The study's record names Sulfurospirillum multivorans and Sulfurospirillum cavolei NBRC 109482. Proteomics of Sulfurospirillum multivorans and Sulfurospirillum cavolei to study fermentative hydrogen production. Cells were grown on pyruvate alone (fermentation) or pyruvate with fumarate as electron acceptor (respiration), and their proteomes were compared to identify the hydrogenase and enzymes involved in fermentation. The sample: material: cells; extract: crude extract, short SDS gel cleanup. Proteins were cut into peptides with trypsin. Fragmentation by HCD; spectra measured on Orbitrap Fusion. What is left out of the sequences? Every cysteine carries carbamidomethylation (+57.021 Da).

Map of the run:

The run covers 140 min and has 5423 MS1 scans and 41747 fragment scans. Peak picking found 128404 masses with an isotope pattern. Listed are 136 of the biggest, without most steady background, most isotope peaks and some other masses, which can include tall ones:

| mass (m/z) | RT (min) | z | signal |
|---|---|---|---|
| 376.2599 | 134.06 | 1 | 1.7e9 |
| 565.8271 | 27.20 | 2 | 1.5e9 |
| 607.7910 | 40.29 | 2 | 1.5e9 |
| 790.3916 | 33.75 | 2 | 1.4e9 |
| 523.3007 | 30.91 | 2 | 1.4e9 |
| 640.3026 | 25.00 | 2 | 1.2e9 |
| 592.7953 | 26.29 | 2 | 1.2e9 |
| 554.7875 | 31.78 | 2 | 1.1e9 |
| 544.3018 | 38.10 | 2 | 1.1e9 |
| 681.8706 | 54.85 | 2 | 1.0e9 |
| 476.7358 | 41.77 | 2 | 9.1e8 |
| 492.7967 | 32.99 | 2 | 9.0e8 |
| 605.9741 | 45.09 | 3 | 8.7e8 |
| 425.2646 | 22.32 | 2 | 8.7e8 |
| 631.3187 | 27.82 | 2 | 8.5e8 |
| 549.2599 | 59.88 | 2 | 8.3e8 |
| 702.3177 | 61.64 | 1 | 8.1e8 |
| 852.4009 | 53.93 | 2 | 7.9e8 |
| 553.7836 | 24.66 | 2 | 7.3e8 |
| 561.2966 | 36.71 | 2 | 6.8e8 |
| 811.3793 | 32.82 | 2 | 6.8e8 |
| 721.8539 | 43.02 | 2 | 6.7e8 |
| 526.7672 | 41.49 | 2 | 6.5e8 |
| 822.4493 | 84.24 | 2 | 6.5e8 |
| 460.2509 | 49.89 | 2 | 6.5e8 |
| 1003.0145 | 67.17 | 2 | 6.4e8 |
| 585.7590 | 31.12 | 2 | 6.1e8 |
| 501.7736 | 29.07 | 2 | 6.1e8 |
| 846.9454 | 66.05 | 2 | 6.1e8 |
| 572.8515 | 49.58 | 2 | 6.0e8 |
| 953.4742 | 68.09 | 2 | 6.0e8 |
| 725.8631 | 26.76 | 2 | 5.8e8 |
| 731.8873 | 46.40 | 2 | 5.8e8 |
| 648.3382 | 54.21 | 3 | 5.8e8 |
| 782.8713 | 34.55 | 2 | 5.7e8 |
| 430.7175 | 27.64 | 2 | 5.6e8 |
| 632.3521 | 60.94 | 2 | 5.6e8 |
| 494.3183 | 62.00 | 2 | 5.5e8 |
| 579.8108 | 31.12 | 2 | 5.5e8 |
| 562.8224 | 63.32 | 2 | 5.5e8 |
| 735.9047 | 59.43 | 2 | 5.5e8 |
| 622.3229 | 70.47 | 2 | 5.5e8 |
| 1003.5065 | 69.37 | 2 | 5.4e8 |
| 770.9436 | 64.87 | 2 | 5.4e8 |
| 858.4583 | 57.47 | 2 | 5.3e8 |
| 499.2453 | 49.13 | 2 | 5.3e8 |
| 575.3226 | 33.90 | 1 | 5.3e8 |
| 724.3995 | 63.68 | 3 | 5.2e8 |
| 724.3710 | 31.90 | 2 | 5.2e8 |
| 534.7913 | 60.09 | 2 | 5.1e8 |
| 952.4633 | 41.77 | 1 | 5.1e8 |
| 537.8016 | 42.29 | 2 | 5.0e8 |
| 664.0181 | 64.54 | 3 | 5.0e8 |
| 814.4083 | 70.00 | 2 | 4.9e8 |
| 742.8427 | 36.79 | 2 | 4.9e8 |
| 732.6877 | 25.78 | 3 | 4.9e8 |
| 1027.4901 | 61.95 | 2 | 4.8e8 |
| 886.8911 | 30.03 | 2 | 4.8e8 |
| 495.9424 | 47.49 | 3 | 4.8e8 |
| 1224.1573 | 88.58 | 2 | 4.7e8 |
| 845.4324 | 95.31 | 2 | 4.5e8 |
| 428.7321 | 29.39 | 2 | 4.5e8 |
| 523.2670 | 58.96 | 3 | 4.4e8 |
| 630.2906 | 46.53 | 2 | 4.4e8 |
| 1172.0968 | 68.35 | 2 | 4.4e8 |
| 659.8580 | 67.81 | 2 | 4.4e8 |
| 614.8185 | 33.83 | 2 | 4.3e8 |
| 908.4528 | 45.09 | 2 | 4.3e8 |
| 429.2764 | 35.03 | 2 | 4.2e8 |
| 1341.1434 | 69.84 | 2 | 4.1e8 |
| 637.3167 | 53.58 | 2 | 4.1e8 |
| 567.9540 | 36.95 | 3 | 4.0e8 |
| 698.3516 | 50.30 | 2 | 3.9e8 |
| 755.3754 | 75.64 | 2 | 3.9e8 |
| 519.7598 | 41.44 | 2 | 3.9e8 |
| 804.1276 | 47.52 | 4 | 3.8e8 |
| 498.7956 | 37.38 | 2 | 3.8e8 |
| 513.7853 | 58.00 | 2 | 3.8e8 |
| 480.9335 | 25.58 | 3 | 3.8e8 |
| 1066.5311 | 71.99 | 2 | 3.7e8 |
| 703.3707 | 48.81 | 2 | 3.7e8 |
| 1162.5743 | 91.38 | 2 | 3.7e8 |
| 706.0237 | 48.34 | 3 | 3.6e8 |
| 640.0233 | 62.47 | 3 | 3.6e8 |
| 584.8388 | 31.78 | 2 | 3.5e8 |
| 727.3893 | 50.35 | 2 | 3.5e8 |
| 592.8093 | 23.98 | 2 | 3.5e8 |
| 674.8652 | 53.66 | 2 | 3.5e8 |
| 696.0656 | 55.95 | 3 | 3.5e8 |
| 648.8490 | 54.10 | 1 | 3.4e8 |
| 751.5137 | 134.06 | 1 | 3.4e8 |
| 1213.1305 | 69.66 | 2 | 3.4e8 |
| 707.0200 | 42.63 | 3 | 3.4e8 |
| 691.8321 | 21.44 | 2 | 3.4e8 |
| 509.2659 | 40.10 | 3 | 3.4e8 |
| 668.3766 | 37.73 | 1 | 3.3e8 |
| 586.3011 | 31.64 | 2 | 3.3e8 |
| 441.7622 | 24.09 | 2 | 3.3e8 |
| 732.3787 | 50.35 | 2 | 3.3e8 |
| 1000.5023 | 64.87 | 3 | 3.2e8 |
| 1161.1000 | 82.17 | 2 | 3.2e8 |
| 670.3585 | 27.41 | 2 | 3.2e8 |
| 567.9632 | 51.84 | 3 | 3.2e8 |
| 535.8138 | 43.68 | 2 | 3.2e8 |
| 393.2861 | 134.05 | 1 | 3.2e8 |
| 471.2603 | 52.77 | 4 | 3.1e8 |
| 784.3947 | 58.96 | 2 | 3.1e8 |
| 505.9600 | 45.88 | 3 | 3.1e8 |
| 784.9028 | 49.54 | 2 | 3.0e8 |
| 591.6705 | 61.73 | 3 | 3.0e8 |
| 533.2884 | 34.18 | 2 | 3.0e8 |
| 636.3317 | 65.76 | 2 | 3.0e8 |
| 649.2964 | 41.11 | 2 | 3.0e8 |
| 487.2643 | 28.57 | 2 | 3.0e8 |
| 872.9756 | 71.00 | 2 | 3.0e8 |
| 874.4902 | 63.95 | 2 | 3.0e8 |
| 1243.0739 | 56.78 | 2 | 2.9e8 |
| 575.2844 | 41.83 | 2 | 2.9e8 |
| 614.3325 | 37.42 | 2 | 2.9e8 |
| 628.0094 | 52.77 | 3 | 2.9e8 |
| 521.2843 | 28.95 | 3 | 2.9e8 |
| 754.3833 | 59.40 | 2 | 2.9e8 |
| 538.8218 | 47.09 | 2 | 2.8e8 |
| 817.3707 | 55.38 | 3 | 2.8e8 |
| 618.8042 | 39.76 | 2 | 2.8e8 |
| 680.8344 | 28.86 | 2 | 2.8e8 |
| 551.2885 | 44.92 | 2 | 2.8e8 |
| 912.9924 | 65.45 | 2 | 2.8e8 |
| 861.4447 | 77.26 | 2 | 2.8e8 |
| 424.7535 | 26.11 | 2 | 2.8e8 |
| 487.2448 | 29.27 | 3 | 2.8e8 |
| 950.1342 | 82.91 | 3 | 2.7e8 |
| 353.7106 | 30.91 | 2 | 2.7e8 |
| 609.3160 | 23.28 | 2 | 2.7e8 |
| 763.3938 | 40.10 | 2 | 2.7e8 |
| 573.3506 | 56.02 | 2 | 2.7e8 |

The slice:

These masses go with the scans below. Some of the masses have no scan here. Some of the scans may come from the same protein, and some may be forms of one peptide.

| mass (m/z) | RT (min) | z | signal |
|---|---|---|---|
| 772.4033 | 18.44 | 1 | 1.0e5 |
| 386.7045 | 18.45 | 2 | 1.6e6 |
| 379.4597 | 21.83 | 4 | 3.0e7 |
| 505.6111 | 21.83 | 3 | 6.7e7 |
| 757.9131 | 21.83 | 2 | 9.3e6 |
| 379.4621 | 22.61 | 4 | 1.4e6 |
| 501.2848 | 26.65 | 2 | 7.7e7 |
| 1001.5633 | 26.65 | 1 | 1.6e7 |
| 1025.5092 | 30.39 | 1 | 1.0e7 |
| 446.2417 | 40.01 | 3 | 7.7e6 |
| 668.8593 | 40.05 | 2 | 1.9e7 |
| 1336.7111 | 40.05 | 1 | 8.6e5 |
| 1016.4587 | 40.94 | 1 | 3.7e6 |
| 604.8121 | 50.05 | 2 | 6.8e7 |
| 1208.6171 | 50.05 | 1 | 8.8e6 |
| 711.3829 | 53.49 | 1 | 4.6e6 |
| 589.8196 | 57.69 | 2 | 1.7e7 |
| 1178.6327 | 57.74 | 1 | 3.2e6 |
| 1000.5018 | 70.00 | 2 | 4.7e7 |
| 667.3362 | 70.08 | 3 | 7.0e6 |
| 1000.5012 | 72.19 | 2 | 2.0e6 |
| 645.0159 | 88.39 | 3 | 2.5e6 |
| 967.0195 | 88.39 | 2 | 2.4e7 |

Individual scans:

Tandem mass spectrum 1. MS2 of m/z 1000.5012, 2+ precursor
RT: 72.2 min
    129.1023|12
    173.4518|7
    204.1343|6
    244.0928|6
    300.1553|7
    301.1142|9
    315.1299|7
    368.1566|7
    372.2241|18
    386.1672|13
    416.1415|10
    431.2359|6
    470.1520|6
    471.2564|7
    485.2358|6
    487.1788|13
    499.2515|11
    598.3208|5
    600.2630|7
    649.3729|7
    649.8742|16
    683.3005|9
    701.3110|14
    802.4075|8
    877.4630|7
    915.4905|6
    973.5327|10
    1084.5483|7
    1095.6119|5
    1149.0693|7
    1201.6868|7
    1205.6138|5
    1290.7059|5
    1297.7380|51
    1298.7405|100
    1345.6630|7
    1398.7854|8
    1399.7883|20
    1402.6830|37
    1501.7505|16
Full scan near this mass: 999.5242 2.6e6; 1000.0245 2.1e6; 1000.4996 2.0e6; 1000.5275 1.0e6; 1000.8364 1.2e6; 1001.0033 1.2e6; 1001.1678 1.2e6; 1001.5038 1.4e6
Peptide: AAGADIVGSDDLIEEIQAGR
Probability: 0.90
Explained peaks: 244.0928: int. GAD, 300.1553: int. ADI, 315.1299: int. AGAD, 368.1566: b5-18, 386.1672: b5, 431.2359: y4, 471.2564: a6, 499.2515: b6, 598.3208: b7, 802.4075: y7, 915.4905: y8, 1345.6630: y12, 1402.6830: y13, 1501.7505: y14

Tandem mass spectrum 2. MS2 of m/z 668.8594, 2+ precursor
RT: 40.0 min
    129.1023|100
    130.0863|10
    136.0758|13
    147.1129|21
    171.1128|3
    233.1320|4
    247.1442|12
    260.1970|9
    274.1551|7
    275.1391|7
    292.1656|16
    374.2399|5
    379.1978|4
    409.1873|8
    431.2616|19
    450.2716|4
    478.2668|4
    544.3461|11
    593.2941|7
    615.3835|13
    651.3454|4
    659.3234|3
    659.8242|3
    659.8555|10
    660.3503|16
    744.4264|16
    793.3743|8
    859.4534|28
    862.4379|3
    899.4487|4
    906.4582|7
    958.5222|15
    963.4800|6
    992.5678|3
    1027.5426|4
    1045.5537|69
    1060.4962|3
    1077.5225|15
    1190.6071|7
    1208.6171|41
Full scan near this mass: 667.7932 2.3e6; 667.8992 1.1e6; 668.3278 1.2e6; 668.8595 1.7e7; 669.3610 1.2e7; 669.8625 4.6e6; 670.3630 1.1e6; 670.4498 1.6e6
Peptide: KYSVDEALGNIK
Probability: 0.99
Explained peaks: 129.1023: y1-18, 130.0863: y1-17, 136.0758: imm(Y), 147.1129: y1, 171.1128: int. LG, 260.1970: y2, 274.1551: b2-18, 275.1391: b2-17, 292.1656: b2, 374.2399: y3, 379.1978: b3, 431.2616: y4, 450.2716: a4, 478.2668: b4, 544.3461: y5, 593.2941: b5, 615.3835: y6, 659.8555: precursor-18^2, 660.3503: precursor-17^2, 744.4264: y7, 793.3743: b7, 859.4534: y8, 906.4582: b8, 958.5222: y9, 963.4800: b9, 1027.5426: y10-18, 1045.5537: y10, 1060.4962: b10-17, 1077.5225: b10, 1190.6071: b11, 1208.6171: y11

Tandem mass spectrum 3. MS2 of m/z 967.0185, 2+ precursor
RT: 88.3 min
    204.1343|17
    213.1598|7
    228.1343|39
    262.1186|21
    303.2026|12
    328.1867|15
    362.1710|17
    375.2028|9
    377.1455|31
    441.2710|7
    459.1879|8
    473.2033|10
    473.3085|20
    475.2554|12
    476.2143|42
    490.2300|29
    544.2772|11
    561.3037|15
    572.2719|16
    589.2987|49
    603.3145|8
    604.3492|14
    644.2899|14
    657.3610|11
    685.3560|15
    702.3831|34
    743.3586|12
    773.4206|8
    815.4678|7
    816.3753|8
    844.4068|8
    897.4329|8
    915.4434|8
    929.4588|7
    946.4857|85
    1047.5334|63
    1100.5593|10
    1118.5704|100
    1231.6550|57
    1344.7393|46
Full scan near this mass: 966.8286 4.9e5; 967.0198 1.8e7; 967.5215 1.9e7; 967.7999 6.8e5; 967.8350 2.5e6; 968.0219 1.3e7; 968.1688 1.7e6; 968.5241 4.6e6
Peptide: INFDVLIATPNMMGLVGK
Probability: 0.99
Explained peaks: 204.1343: y2, 213.1598: int. VL, 228.1343: b2, 262.1186: int. NF, 303.2026: y3, 328.1867: int. DVL, 362.1710: int. FDV, 375.2028: b3, 377.1455: int. NFD, 441.2710: int. DVLI, 473.2033: b4-17, 473.3085: y5, 475.2554: int. FDVL, 476.2143: int. NFDV, 490.2300: b4, 561.3037: a5, 572.2719: b5-17, 589.2987: b5, 604.3492: y6, 644.2899: int. PNMMGL, 685.3560: b6-17, 702.3831: b6, 815.4678: b7, 929.4588: y9-17, 946.4857: y9, 1047.5334: y10, 1100.5593: y11-18, 1118.5704: y11, 1231.6550: y12, 1344.7393: y13

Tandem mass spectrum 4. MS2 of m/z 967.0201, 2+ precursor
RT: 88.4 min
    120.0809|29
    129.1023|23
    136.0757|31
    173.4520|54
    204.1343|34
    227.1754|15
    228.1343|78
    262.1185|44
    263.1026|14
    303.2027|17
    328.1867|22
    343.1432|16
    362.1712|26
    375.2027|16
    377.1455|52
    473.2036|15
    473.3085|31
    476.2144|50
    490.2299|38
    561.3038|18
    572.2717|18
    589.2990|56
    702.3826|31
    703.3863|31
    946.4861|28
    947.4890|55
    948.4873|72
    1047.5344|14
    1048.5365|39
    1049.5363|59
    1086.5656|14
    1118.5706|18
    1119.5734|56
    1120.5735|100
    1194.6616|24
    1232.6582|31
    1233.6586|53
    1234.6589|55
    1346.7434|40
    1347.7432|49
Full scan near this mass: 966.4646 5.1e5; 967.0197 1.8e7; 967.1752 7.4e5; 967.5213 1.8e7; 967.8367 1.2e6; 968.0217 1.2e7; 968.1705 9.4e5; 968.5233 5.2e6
Same precursor as scan 3 and at about the same time. The peaks in common include that scan's b5, b6, y2, y3, y5, y9, y10 and y11.
Peptide: INFDVLIATPNMMGLVGK
Probability: 0.99
Explained peaks: 120.0809: imm(F), 129.1023: y1-18, 204.1343: y2, 228.1343: b2, 303.2027: y3, 328.1867: int. DVL, 343.1432: int. PNM, 362.1712: int. FDV, 375.2027: b3, 377.1455: int. NFD, 473.2036: b4-17, 473.3085: y5, 476.2144: int. NFDV, 490.2299: b4, 561.3038: a5, 572.2717: b5-17, 589.2990: b5, 702.3826: b6, 946.4861: y9, 1047.5344: y10, 1118.5706: y11

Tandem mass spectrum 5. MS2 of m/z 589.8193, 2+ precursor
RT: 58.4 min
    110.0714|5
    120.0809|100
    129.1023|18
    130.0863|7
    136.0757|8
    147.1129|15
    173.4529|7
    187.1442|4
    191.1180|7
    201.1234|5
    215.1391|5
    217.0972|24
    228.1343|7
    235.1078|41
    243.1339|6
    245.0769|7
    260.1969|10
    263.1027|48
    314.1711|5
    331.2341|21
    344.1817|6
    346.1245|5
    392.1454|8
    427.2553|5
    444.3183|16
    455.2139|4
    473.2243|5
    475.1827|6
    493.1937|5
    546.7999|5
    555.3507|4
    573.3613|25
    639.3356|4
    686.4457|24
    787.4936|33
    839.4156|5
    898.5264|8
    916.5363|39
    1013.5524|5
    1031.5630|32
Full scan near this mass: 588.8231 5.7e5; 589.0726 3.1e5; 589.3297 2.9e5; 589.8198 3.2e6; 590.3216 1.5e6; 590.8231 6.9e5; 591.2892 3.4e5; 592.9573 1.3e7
Peptide: FDETIEIALK
Probability: 0.99
Explained peaks: 120.0809: imm(F), 129.1023: y1-18, 130.0863: y1-17, 147.1129: y1, 187.1442: int. TI-28, 215.1391: int. TI, 235.1078: a2, 243.1339: int. IE, 245.0769: int. DE, 260.1969: y2, 263.1027: b2, 314.1711: int. EIA, 331.2341: y3, 344.1817: int. ETI, 346.1245: int. DET, 392.1454: b3, 427.2553: int. IEIA, 444.3183: y4, 473.2243: int. ETIE, 475.1827: b4-18, 493.1937: b4, 555.3507: y5-18, 573.3613: y5, 686.4457: y6, 787.4936: y7, 898.5264: y8-18, 916.5363: y8, 1013.5524: y9-18, 1031.5630: y9

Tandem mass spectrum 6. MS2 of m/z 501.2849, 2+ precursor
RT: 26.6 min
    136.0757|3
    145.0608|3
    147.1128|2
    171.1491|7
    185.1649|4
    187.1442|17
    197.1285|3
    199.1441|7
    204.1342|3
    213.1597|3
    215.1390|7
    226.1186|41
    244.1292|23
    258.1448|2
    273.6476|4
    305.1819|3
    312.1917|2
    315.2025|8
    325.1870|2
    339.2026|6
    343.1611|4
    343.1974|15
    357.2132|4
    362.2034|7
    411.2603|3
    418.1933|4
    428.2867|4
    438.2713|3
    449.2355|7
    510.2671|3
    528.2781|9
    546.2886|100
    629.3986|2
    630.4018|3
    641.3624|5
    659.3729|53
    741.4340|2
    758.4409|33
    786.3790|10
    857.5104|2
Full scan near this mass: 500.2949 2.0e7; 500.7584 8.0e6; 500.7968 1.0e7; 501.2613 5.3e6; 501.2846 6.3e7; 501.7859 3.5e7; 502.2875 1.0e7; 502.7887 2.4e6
Peptide: GSVVLPSGTGK
Probability: 0.99
Explained peaks: 145.0608: b2, 147.1128: y1, 171.1491: int. VV-28, 185.1649: int. VL-28, 199.1441: int. VV, 204.1342: y2, 213.1597: int. VL, 226.1186: b3-18, 244.1292: b3, 273.6476: y6^2, 305.1819: y3, 315.2025: a4, 325.1870: b4-18, 343.1611: int. PSGT, 343.1974: b4, 362.2034: y4, 438.2713: b5-18, 449.2355: y5, 528.2781: y6-18, 546.2886: y6, 641.3624: y7-18, 659.3729: y7, 758.4409: y8, 857.5104: y9

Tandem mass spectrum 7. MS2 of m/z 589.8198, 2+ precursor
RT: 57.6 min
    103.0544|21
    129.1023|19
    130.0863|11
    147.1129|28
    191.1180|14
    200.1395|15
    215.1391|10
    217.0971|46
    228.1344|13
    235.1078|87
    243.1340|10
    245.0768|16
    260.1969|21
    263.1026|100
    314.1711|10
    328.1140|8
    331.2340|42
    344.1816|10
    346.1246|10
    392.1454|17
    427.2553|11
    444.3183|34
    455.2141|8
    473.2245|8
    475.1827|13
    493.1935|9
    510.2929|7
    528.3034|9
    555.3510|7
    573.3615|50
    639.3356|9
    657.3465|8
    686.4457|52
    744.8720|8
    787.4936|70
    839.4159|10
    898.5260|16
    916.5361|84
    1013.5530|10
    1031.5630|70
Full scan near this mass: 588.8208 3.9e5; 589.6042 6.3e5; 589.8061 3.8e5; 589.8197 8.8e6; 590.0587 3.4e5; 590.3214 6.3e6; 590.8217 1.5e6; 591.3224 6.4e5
The same precursor as scan 5. The peaks in common include that scan's y2, y3, y4, y5, y6, y7, y8 and y9.
Peptide: FDETIEIALK
Probability: 0.99
Explained peaks: 129.1023: y1-18, 130.0863: y1-17, 147.1129: y1, 215.1391: int. TI, 235.1078: a2, 243.1340: int. IE, 245.0768: int. DE, 260.1969: y2, 263.1026: b2, 314.1711: int. EIA, 328.1140: int. DET-18, 331.2340: y3, 344.1816: int. ETI, 346.1246: int. DET, 392.1454: b3, 427.2553: int. IEIA, 444.3183: y4, 473.2245: int. ETIE, 475.1827: b4-18, 493.1935: b4, 555.3510: y5-18, 573.3615: y5, 686.4457: y6, 787.4936: y7, 898.5260: y8-18, 916.5361: y8, 1013.5530: y9-18, 1031.5630: y9

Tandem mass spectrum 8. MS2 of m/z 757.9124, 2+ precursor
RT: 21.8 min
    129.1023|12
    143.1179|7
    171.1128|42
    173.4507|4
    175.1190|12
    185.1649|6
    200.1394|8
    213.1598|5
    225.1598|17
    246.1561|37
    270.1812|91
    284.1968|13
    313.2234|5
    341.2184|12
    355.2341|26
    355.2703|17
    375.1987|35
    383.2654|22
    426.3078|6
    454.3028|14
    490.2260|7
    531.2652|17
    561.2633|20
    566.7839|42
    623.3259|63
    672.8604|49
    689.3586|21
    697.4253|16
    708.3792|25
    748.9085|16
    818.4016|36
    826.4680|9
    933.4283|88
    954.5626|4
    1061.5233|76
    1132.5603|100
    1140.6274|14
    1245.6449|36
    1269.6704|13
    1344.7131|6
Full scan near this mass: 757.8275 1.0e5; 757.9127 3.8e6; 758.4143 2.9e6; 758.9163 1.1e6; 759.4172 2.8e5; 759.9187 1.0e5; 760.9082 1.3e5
Peptide: VAVIAKDEKADEAR
Probability: 0.99
Explained peaks: 143.1179: a2, 171.1128: b2, 175.1190: y1, 185.1649: int. VI-28, 200.1394: int. AK, 213.1598: int. VI, 246.1561: y2, 270.1812: b3, 284.1968: int. AVI, 313.2234: int. IAK, 355.2341: int. AVIA, 355.2703: a4, 375.1987: y3, 383.2654: b4, 426.3078: a5, 454.3028: b5, 490.2260: y4, 531.2652: y9^2, 561.2633: y5, 566.7839: y10^2, 623.3259: y11^2, 672.8604: y12^2, 689.3586: y6, 697.4253: b7, 708.3792: y13^2, 748.9085: precursor-18^2, 818.4016: y7, 826.4680: b8, 933.4283: y8, 954.5626: b9, 1061.5233: y9, 1132.5603: y10, 1140.6274: b11, 1245.6449: y11, 1269.6704: b12, 1344.7131: y12

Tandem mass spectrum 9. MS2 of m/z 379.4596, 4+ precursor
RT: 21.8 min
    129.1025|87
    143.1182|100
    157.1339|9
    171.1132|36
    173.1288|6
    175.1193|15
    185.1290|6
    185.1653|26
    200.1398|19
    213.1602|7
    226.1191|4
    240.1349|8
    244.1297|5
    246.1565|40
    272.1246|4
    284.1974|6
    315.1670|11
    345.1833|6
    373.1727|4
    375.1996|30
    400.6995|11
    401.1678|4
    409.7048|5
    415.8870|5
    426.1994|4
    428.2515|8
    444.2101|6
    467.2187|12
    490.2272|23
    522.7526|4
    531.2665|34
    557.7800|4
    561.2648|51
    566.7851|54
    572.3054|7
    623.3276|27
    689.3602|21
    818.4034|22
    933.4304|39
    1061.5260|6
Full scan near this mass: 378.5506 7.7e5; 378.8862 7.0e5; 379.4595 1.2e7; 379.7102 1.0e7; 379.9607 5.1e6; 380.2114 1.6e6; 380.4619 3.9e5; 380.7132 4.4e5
Same neutral mass as scan 8, at another charge and at about the same time. Recurring here: that scan's y5, y6, y7, y8, y9, y9^2, y10^2 and y11^2.
Peptide: VAVIAKDEKADEAR
Probability: 0.99
Explained peaks: 143.1182: a2, 157.1339: int. IA-28, 171.1132: b2, 175.1193: y1, 185.1290: int. IA, 185.1653: int. VI-28, 200.1398: int. AK, 213.1602: int. VI, 244.1297: int. KD, 246.1565: y2, 284.1974: int. AVI, 315.1670: int. AKD, 345.1833: y6^2, 373.1727: int. KDE, 375.1996: y3, 400.6995: y7-18^2, 409.7048: y7^2, 415.8870: y11^3, 428.2515: int. IAKD, 444.2101: int. AKDE, 467.2187: y8^2, 490.2272: y4, 522.7526: y9-17^2, 531.2665: y9^2, 557.7800: y10-18^2, 561.2648: y5, 566.7851: y10^2, 623.3276: y11^2, 689.3602: y6, 818.4034: y7, 933.4304: y8, 1061.5260: y9

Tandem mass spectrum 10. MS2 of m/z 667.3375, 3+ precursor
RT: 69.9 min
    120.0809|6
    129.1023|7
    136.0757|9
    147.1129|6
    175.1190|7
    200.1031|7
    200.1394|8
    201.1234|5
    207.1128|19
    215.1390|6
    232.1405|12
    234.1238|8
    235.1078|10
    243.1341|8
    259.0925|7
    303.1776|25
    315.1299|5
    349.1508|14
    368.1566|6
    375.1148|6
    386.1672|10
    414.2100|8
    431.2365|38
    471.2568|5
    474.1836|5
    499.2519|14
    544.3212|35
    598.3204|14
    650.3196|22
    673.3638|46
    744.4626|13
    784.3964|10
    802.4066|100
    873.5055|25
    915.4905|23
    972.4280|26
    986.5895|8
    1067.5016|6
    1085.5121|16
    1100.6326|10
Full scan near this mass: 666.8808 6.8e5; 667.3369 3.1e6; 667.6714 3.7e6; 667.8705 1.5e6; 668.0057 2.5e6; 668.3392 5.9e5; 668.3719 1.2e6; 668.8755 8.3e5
The same neutral mass as scan 1, at another charge, but 2 min earlier. Recurring here: scan 1's b5, b6, b7, y4, y7 and y8.
Peptide: AAGADIVGSDDLIEEIQAGR
Probability: 0.99
Explained peaks: 175.1190: y1, 200.1031: b3, 215.1390: int. IE-28, 232.1405: y2, 243.1341: int. IE, 259.0925: int. EE, 303.1776: y3, 315.1299: int. AGAD, 368.1566: b5-18, 375.1148: int. GSDD, 386.1672: b5, 414.2100: y4-17, 431.2365: y4, 471.2568: a6, 499.2519: b6, 544.3212: y5, 598.3204: b7, 673.3638: y6, 784.3964: y7-18, 802.4066: y7, 915.4905: y8, 972.4280: b11, 1067.5016: b12-18, 1085.5121: b12

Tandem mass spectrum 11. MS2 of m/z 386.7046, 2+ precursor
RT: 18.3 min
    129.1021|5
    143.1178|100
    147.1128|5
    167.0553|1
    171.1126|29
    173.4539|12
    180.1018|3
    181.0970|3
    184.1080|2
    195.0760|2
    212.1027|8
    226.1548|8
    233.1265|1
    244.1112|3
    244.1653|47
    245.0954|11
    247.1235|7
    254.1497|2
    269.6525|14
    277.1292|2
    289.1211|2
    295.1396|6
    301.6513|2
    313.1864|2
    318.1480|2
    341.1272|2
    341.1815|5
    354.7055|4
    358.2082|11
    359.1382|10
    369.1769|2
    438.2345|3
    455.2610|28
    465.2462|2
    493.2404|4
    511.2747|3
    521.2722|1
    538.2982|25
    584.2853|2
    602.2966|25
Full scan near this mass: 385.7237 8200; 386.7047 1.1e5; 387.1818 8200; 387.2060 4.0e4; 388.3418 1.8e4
Peptide: GIM[+15.9949]PNPK
Probability: 0.99
Explained peaks: 129.1021: y1-18, 143.1178: a2, 147.1128: y1, 171.1126: b2, 184.1080: int. PN-28, 212.1027: int. PN, 226.1548: y2-18, 244.1653: y2, 245.0954: int. M[+15.9949]P, 254.1497: b3-64, 269.6525: y5-64^2, 301.6513: y5^2, 318.1480: b3, 341.1815: y3-17, 354.7055: precursor-64^2, 358.2082: y3, 359.1382: int. M[+15.9949]PN, 438.2345: y4-17, 455.2610: y4, 465.2462: b5-64, 538.2982: y5-64, 602.2966: y5

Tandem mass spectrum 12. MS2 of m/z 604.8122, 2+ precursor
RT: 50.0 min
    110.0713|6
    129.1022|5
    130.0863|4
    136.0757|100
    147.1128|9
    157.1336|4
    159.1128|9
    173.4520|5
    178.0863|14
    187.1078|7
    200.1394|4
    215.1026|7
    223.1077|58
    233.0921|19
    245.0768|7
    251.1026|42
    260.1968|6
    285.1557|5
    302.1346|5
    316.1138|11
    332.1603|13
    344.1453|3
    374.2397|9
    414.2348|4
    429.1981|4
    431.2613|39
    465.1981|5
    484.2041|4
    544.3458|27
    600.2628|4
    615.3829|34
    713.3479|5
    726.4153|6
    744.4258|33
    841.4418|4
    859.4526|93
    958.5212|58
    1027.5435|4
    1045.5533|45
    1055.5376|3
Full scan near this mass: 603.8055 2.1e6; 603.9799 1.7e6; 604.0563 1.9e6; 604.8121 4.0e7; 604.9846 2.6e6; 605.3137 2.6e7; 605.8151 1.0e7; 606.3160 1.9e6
Relative to scan 2, this peptide measures about 128.09 Da lighter. Recurring here: scan 2's y3, y4, y5, y6, y7, y8, y9 and y10. Moved by the same mass: that scan's b3 to 251.1026 (b2 here), b5 to 465.1981 (b4 here).
Peptide: YSVDEALGNIK
Probability: 0.99
Explained peaks: 129.1022: y1-18, 130.0863: y1-17, 136.0757: imm(Y), 147.1128: y1, 159.1128: int. SV-28, 187.1078: int. SV, 215.1026: int. VD, 223.1077: a2, 233.0921: b2-18, 245.0768: int. DE, 251.1026: b2, 260.1968: y2, 285.1557: int. LGN, 302.1346: int. SVD, 316.1138: int. DEA, 332.1603: b3-18, 344.1453: int. VDE, 374.2397: y3, 414.2348: y4-17, 429.1981: int. DEAL, 431.2613: y4, 465.1981: b4, 544.3458: y5, 615.3829: y6, 726.4153: y7-18, 744.4258: y7, 841.4418: y8-18, 859.4526: y8, 958.5212: y9, 1027.5435: y10-18, 1045.5533: y10

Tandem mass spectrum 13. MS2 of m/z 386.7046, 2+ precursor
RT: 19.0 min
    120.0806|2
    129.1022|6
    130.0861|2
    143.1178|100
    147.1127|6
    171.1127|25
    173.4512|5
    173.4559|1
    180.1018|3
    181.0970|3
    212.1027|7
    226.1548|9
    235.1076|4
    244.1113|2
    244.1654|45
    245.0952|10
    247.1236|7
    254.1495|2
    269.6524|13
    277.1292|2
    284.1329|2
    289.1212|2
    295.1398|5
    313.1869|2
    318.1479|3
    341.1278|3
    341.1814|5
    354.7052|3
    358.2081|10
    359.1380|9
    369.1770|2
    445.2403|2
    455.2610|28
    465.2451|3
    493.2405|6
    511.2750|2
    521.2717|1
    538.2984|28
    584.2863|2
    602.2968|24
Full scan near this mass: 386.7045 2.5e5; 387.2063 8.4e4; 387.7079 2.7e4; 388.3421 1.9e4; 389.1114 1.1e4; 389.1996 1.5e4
Same precursor as scan 11. Shared peaks include that scan's b2, b3, y1, y2, y3, y4 and y5.
Peptide: GIM[+15.9949]PNPK
Probability: 0.99
Explained peaks: 129.1022: y1-18, 130.0861: y1-17, 143.1178: a2, 147.1127: y1, 171.1127: b2, 212.1027: int. PN, 226.1548: y2-18, 244.1654: y2, 245.0952: int. M[+15.9949]P, 254.1495: b3-64, 318.1479: b3, 341.1814: y3-17, 354.7052: precursor-64^2, 358.2081: y3, 359.1380: int. M[+15.9949]PN, 455.2610: y4, 465.2451: b5-64, 538.2984: y5-64, 602.2968: y5

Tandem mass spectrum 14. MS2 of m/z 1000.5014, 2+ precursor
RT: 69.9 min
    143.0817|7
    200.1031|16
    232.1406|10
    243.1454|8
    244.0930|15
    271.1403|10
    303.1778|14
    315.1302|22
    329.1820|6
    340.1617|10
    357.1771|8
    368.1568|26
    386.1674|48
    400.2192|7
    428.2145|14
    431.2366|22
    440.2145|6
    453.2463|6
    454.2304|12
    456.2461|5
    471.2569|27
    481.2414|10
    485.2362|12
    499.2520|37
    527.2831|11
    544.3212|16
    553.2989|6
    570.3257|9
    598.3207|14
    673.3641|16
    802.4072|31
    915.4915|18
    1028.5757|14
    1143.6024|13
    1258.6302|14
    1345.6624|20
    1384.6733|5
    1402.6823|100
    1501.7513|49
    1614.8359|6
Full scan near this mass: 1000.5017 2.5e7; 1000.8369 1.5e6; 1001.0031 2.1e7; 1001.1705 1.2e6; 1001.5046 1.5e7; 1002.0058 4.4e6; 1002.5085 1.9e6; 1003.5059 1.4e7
The same precursor as scan 1, but 2 min earlier. The peaks in common include that scan's b6, b7, y4, y7, y8, y12, y13 and y14.
Peptide: AAGADIVGSDDLIEEIQAGR
Probability: 0.99
Explained peaks: 143.0817: b2, 200.1031: b3, 232.1406: y2, 243.1454: a4, 244.0930: int. GAD, 271.1403: b4, 303.1778: y3, 315.1302: int. AGAD, 357.1771: int. GADI, 368.1568: b5-18, 386.1674: b5, 431.2366: y4, 471.2569: a6, 481.2414: b6-18, 499.2520: b6, 544.3212: y5, 570.3257: a7, 598.3207: b7, 673.3641: y6, 802.4072: y7, 915.4915: y8, 1028.5757: y9, 1143.6024: y10, 1258.6302: y11, 1345.6624: y12, 1384.6733: y13-18, 1402.6823: y13, 1501.7513: y14, 1614.8359: y15

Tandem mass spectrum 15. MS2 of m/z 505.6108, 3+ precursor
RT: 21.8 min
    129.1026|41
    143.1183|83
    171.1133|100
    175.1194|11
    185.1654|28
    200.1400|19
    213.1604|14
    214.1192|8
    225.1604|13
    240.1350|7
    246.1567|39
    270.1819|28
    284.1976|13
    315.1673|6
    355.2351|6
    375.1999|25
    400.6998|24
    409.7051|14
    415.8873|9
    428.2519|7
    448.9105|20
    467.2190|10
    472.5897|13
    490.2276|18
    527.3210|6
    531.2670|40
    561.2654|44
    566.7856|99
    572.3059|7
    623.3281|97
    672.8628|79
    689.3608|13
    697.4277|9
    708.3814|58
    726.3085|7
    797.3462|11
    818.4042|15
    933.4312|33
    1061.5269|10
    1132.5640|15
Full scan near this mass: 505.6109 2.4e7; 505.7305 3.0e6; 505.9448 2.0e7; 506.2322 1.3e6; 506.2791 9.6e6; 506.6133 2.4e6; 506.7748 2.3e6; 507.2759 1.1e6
The same neutral mass as scan 8, in a different charge state and at about the same time. Recurring here: that scan's y8, y9, y9^2, y10, y10^2, y11^2, y12^2 and y13^2.
Peptide: VAVIAKDEKADEAR
Probability: 0.99
Explained peaks: 143.1183: a2, 171.1133: b2, 175.1194: y1, 185.1654: int. VI-28, 200.1400: int. AK, 213.1604: int. VI, 246.1567: y2, 270.1819: b3, 284.1976: int. AVI, 315.1673: int. AKD, 355.2351: int. AVIA, 375.1999: y3, 400.6998: y7-18^2, 409.7051: y7^2, 415.8873: y11^3, 428.2519: int. IAKD, 448.9105: y12^3, 467.2190: y8^2, 472.5897: y13^3, 490.2276: y4, 531.2670: y9^2, 561.2654: y5, 566.7856: y10^2, 623.3281: y11^2, 672.8628: y12^2, 689.3608: y6, 697.4277: b7, 708.3814: y13^2, 818.4042: y7, 933.4312: y8, 1061.5269: y9, 1132.5640: y10

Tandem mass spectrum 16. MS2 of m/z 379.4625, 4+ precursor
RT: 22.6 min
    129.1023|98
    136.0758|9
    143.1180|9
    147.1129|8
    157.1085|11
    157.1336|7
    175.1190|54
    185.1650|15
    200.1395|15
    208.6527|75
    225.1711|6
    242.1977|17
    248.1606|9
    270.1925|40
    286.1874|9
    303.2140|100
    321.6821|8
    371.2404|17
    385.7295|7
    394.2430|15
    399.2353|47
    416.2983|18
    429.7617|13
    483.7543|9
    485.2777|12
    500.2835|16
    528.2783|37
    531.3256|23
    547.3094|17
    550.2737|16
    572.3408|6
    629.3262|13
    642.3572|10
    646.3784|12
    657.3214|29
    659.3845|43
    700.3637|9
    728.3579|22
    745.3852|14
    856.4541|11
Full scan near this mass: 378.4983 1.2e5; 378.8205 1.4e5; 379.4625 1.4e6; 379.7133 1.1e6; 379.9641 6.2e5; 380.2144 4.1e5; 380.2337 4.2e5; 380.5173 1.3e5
Peptide: VAVIAKDEKADEAR
Probability: 0.60
Explained peaks: 143.1180: a2, 157.1085: y1-18, 175.1190: y1

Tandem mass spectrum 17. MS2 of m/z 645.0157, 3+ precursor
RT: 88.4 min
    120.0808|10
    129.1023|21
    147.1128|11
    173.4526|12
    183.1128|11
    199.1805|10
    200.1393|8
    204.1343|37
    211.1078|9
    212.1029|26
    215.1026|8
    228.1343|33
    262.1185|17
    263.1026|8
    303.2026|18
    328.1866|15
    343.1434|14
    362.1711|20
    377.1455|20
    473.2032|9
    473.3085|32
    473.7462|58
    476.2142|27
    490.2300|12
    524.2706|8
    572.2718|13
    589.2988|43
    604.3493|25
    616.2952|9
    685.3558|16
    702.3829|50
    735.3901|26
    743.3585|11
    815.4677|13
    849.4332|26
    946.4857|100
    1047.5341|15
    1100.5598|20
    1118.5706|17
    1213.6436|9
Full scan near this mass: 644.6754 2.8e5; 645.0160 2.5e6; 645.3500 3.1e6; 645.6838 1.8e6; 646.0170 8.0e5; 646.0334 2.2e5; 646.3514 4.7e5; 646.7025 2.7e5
Same neutral mass as scan 4, in a different charge state and at about the same time. Recurring here: that scan's b5, b6, y2, y3, y5, y9, y10 and y11.
Peptide: INFDVLIATPNMMGLVGK
Probability: 0.99
Explained peaks: 120.0808: imm(F), 129.1023: y1-18, 147.1128: y1, 200.1393: a2, 204.1343: y2, 211.1078: b2-17, 212.1029: int. PN, 215.1026: int. DV, 228.1343: b2, 262.1185: int. NF, 263.1026: int. FD, 303.2026: y3, 328.1866: int. DVL, 343.1434: int. PNM, 362.1711: int. FDV, 377.1455: int. NFD, 473.2032: b4-17, 473.3085: y5, 473.7462: y9^2, 476.2142: int. NFDV, 490.2300: b4, 524.2706: y10^2, 572.2718: b5-17, 589.2988: b5, 604.3493: y6, 685.3558: b6-17, 702.3829: b6, 735.3901: y7, 815.4677: b7, 849.4332: y8, 946.4857: y9, 1047.5341: y10, 1100.5598: y11-18, 1118.5706: y11, 1213.6436: y12-18

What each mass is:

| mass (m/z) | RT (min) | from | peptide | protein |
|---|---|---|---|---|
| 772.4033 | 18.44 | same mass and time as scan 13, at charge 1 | GIM[+15.9949]PNPK | rplA |
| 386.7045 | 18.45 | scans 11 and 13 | GIM[+15.9949]PNPK | rplA |
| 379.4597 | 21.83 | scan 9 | VAVIAKDEKADEAR | rplA |
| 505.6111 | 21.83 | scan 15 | VAVIAKDEKADEAR | rplA |
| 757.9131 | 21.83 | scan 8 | VAVIAKDEKADEAR | rplA |
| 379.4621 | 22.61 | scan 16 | VAVIAKDEKADEAR (uncertain) | rplA, if the peptide is right |
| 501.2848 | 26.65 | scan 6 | GSVVLPSGTGK | rplA |
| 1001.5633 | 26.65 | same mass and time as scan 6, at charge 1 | GSVVLPSGTGK | rplA |
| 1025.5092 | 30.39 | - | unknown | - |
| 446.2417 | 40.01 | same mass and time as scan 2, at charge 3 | KYSVDEALGNIK | rplA |
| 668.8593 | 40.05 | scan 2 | KYSVDEALGNIK | rplA |
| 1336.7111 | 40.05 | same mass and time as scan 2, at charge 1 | KYSVDEALGNIK | rplA |
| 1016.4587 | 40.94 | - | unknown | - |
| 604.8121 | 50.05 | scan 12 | YSVDEALGNIK | rplA |
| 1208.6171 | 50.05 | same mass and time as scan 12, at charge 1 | YSVDEALGNIK | rplA |
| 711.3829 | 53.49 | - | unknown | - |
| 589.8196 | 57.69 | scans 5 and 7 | FDETIEIALK | rplA |
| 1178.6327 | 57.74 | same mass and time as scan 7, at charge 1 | FDETIEIALK | rplA |
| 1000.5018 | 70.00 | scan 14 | AAGADIVGSDDLIEEIQAGR | rplA |
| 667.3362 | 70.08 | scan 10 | AAGADIVGSDDLIEEIQAGR | rplA |
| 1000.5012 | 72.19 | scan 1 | AAGADIVGSDDLIEEIQAGR | rplA |
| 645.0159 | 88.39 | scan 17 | INFDVLIATPNMMGLVGK | rplA |
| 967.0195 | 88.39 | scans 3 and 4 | INFDVLIATPNMMGLVGK | rplA |

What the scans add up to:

- Scans 1, 2, 3, 4, 5, 6, 7, 8, 9, 10, 11, 12, 13, 14, 15 and 17: 8 peptides of Large ribosomal subunit protein uL1 (rplA, A0AA86ALK6). These scans cover residues 21-32, 39-48, 62-72, 76-127 and 136-142 of its 234 residues. Scan 16 may belong here too.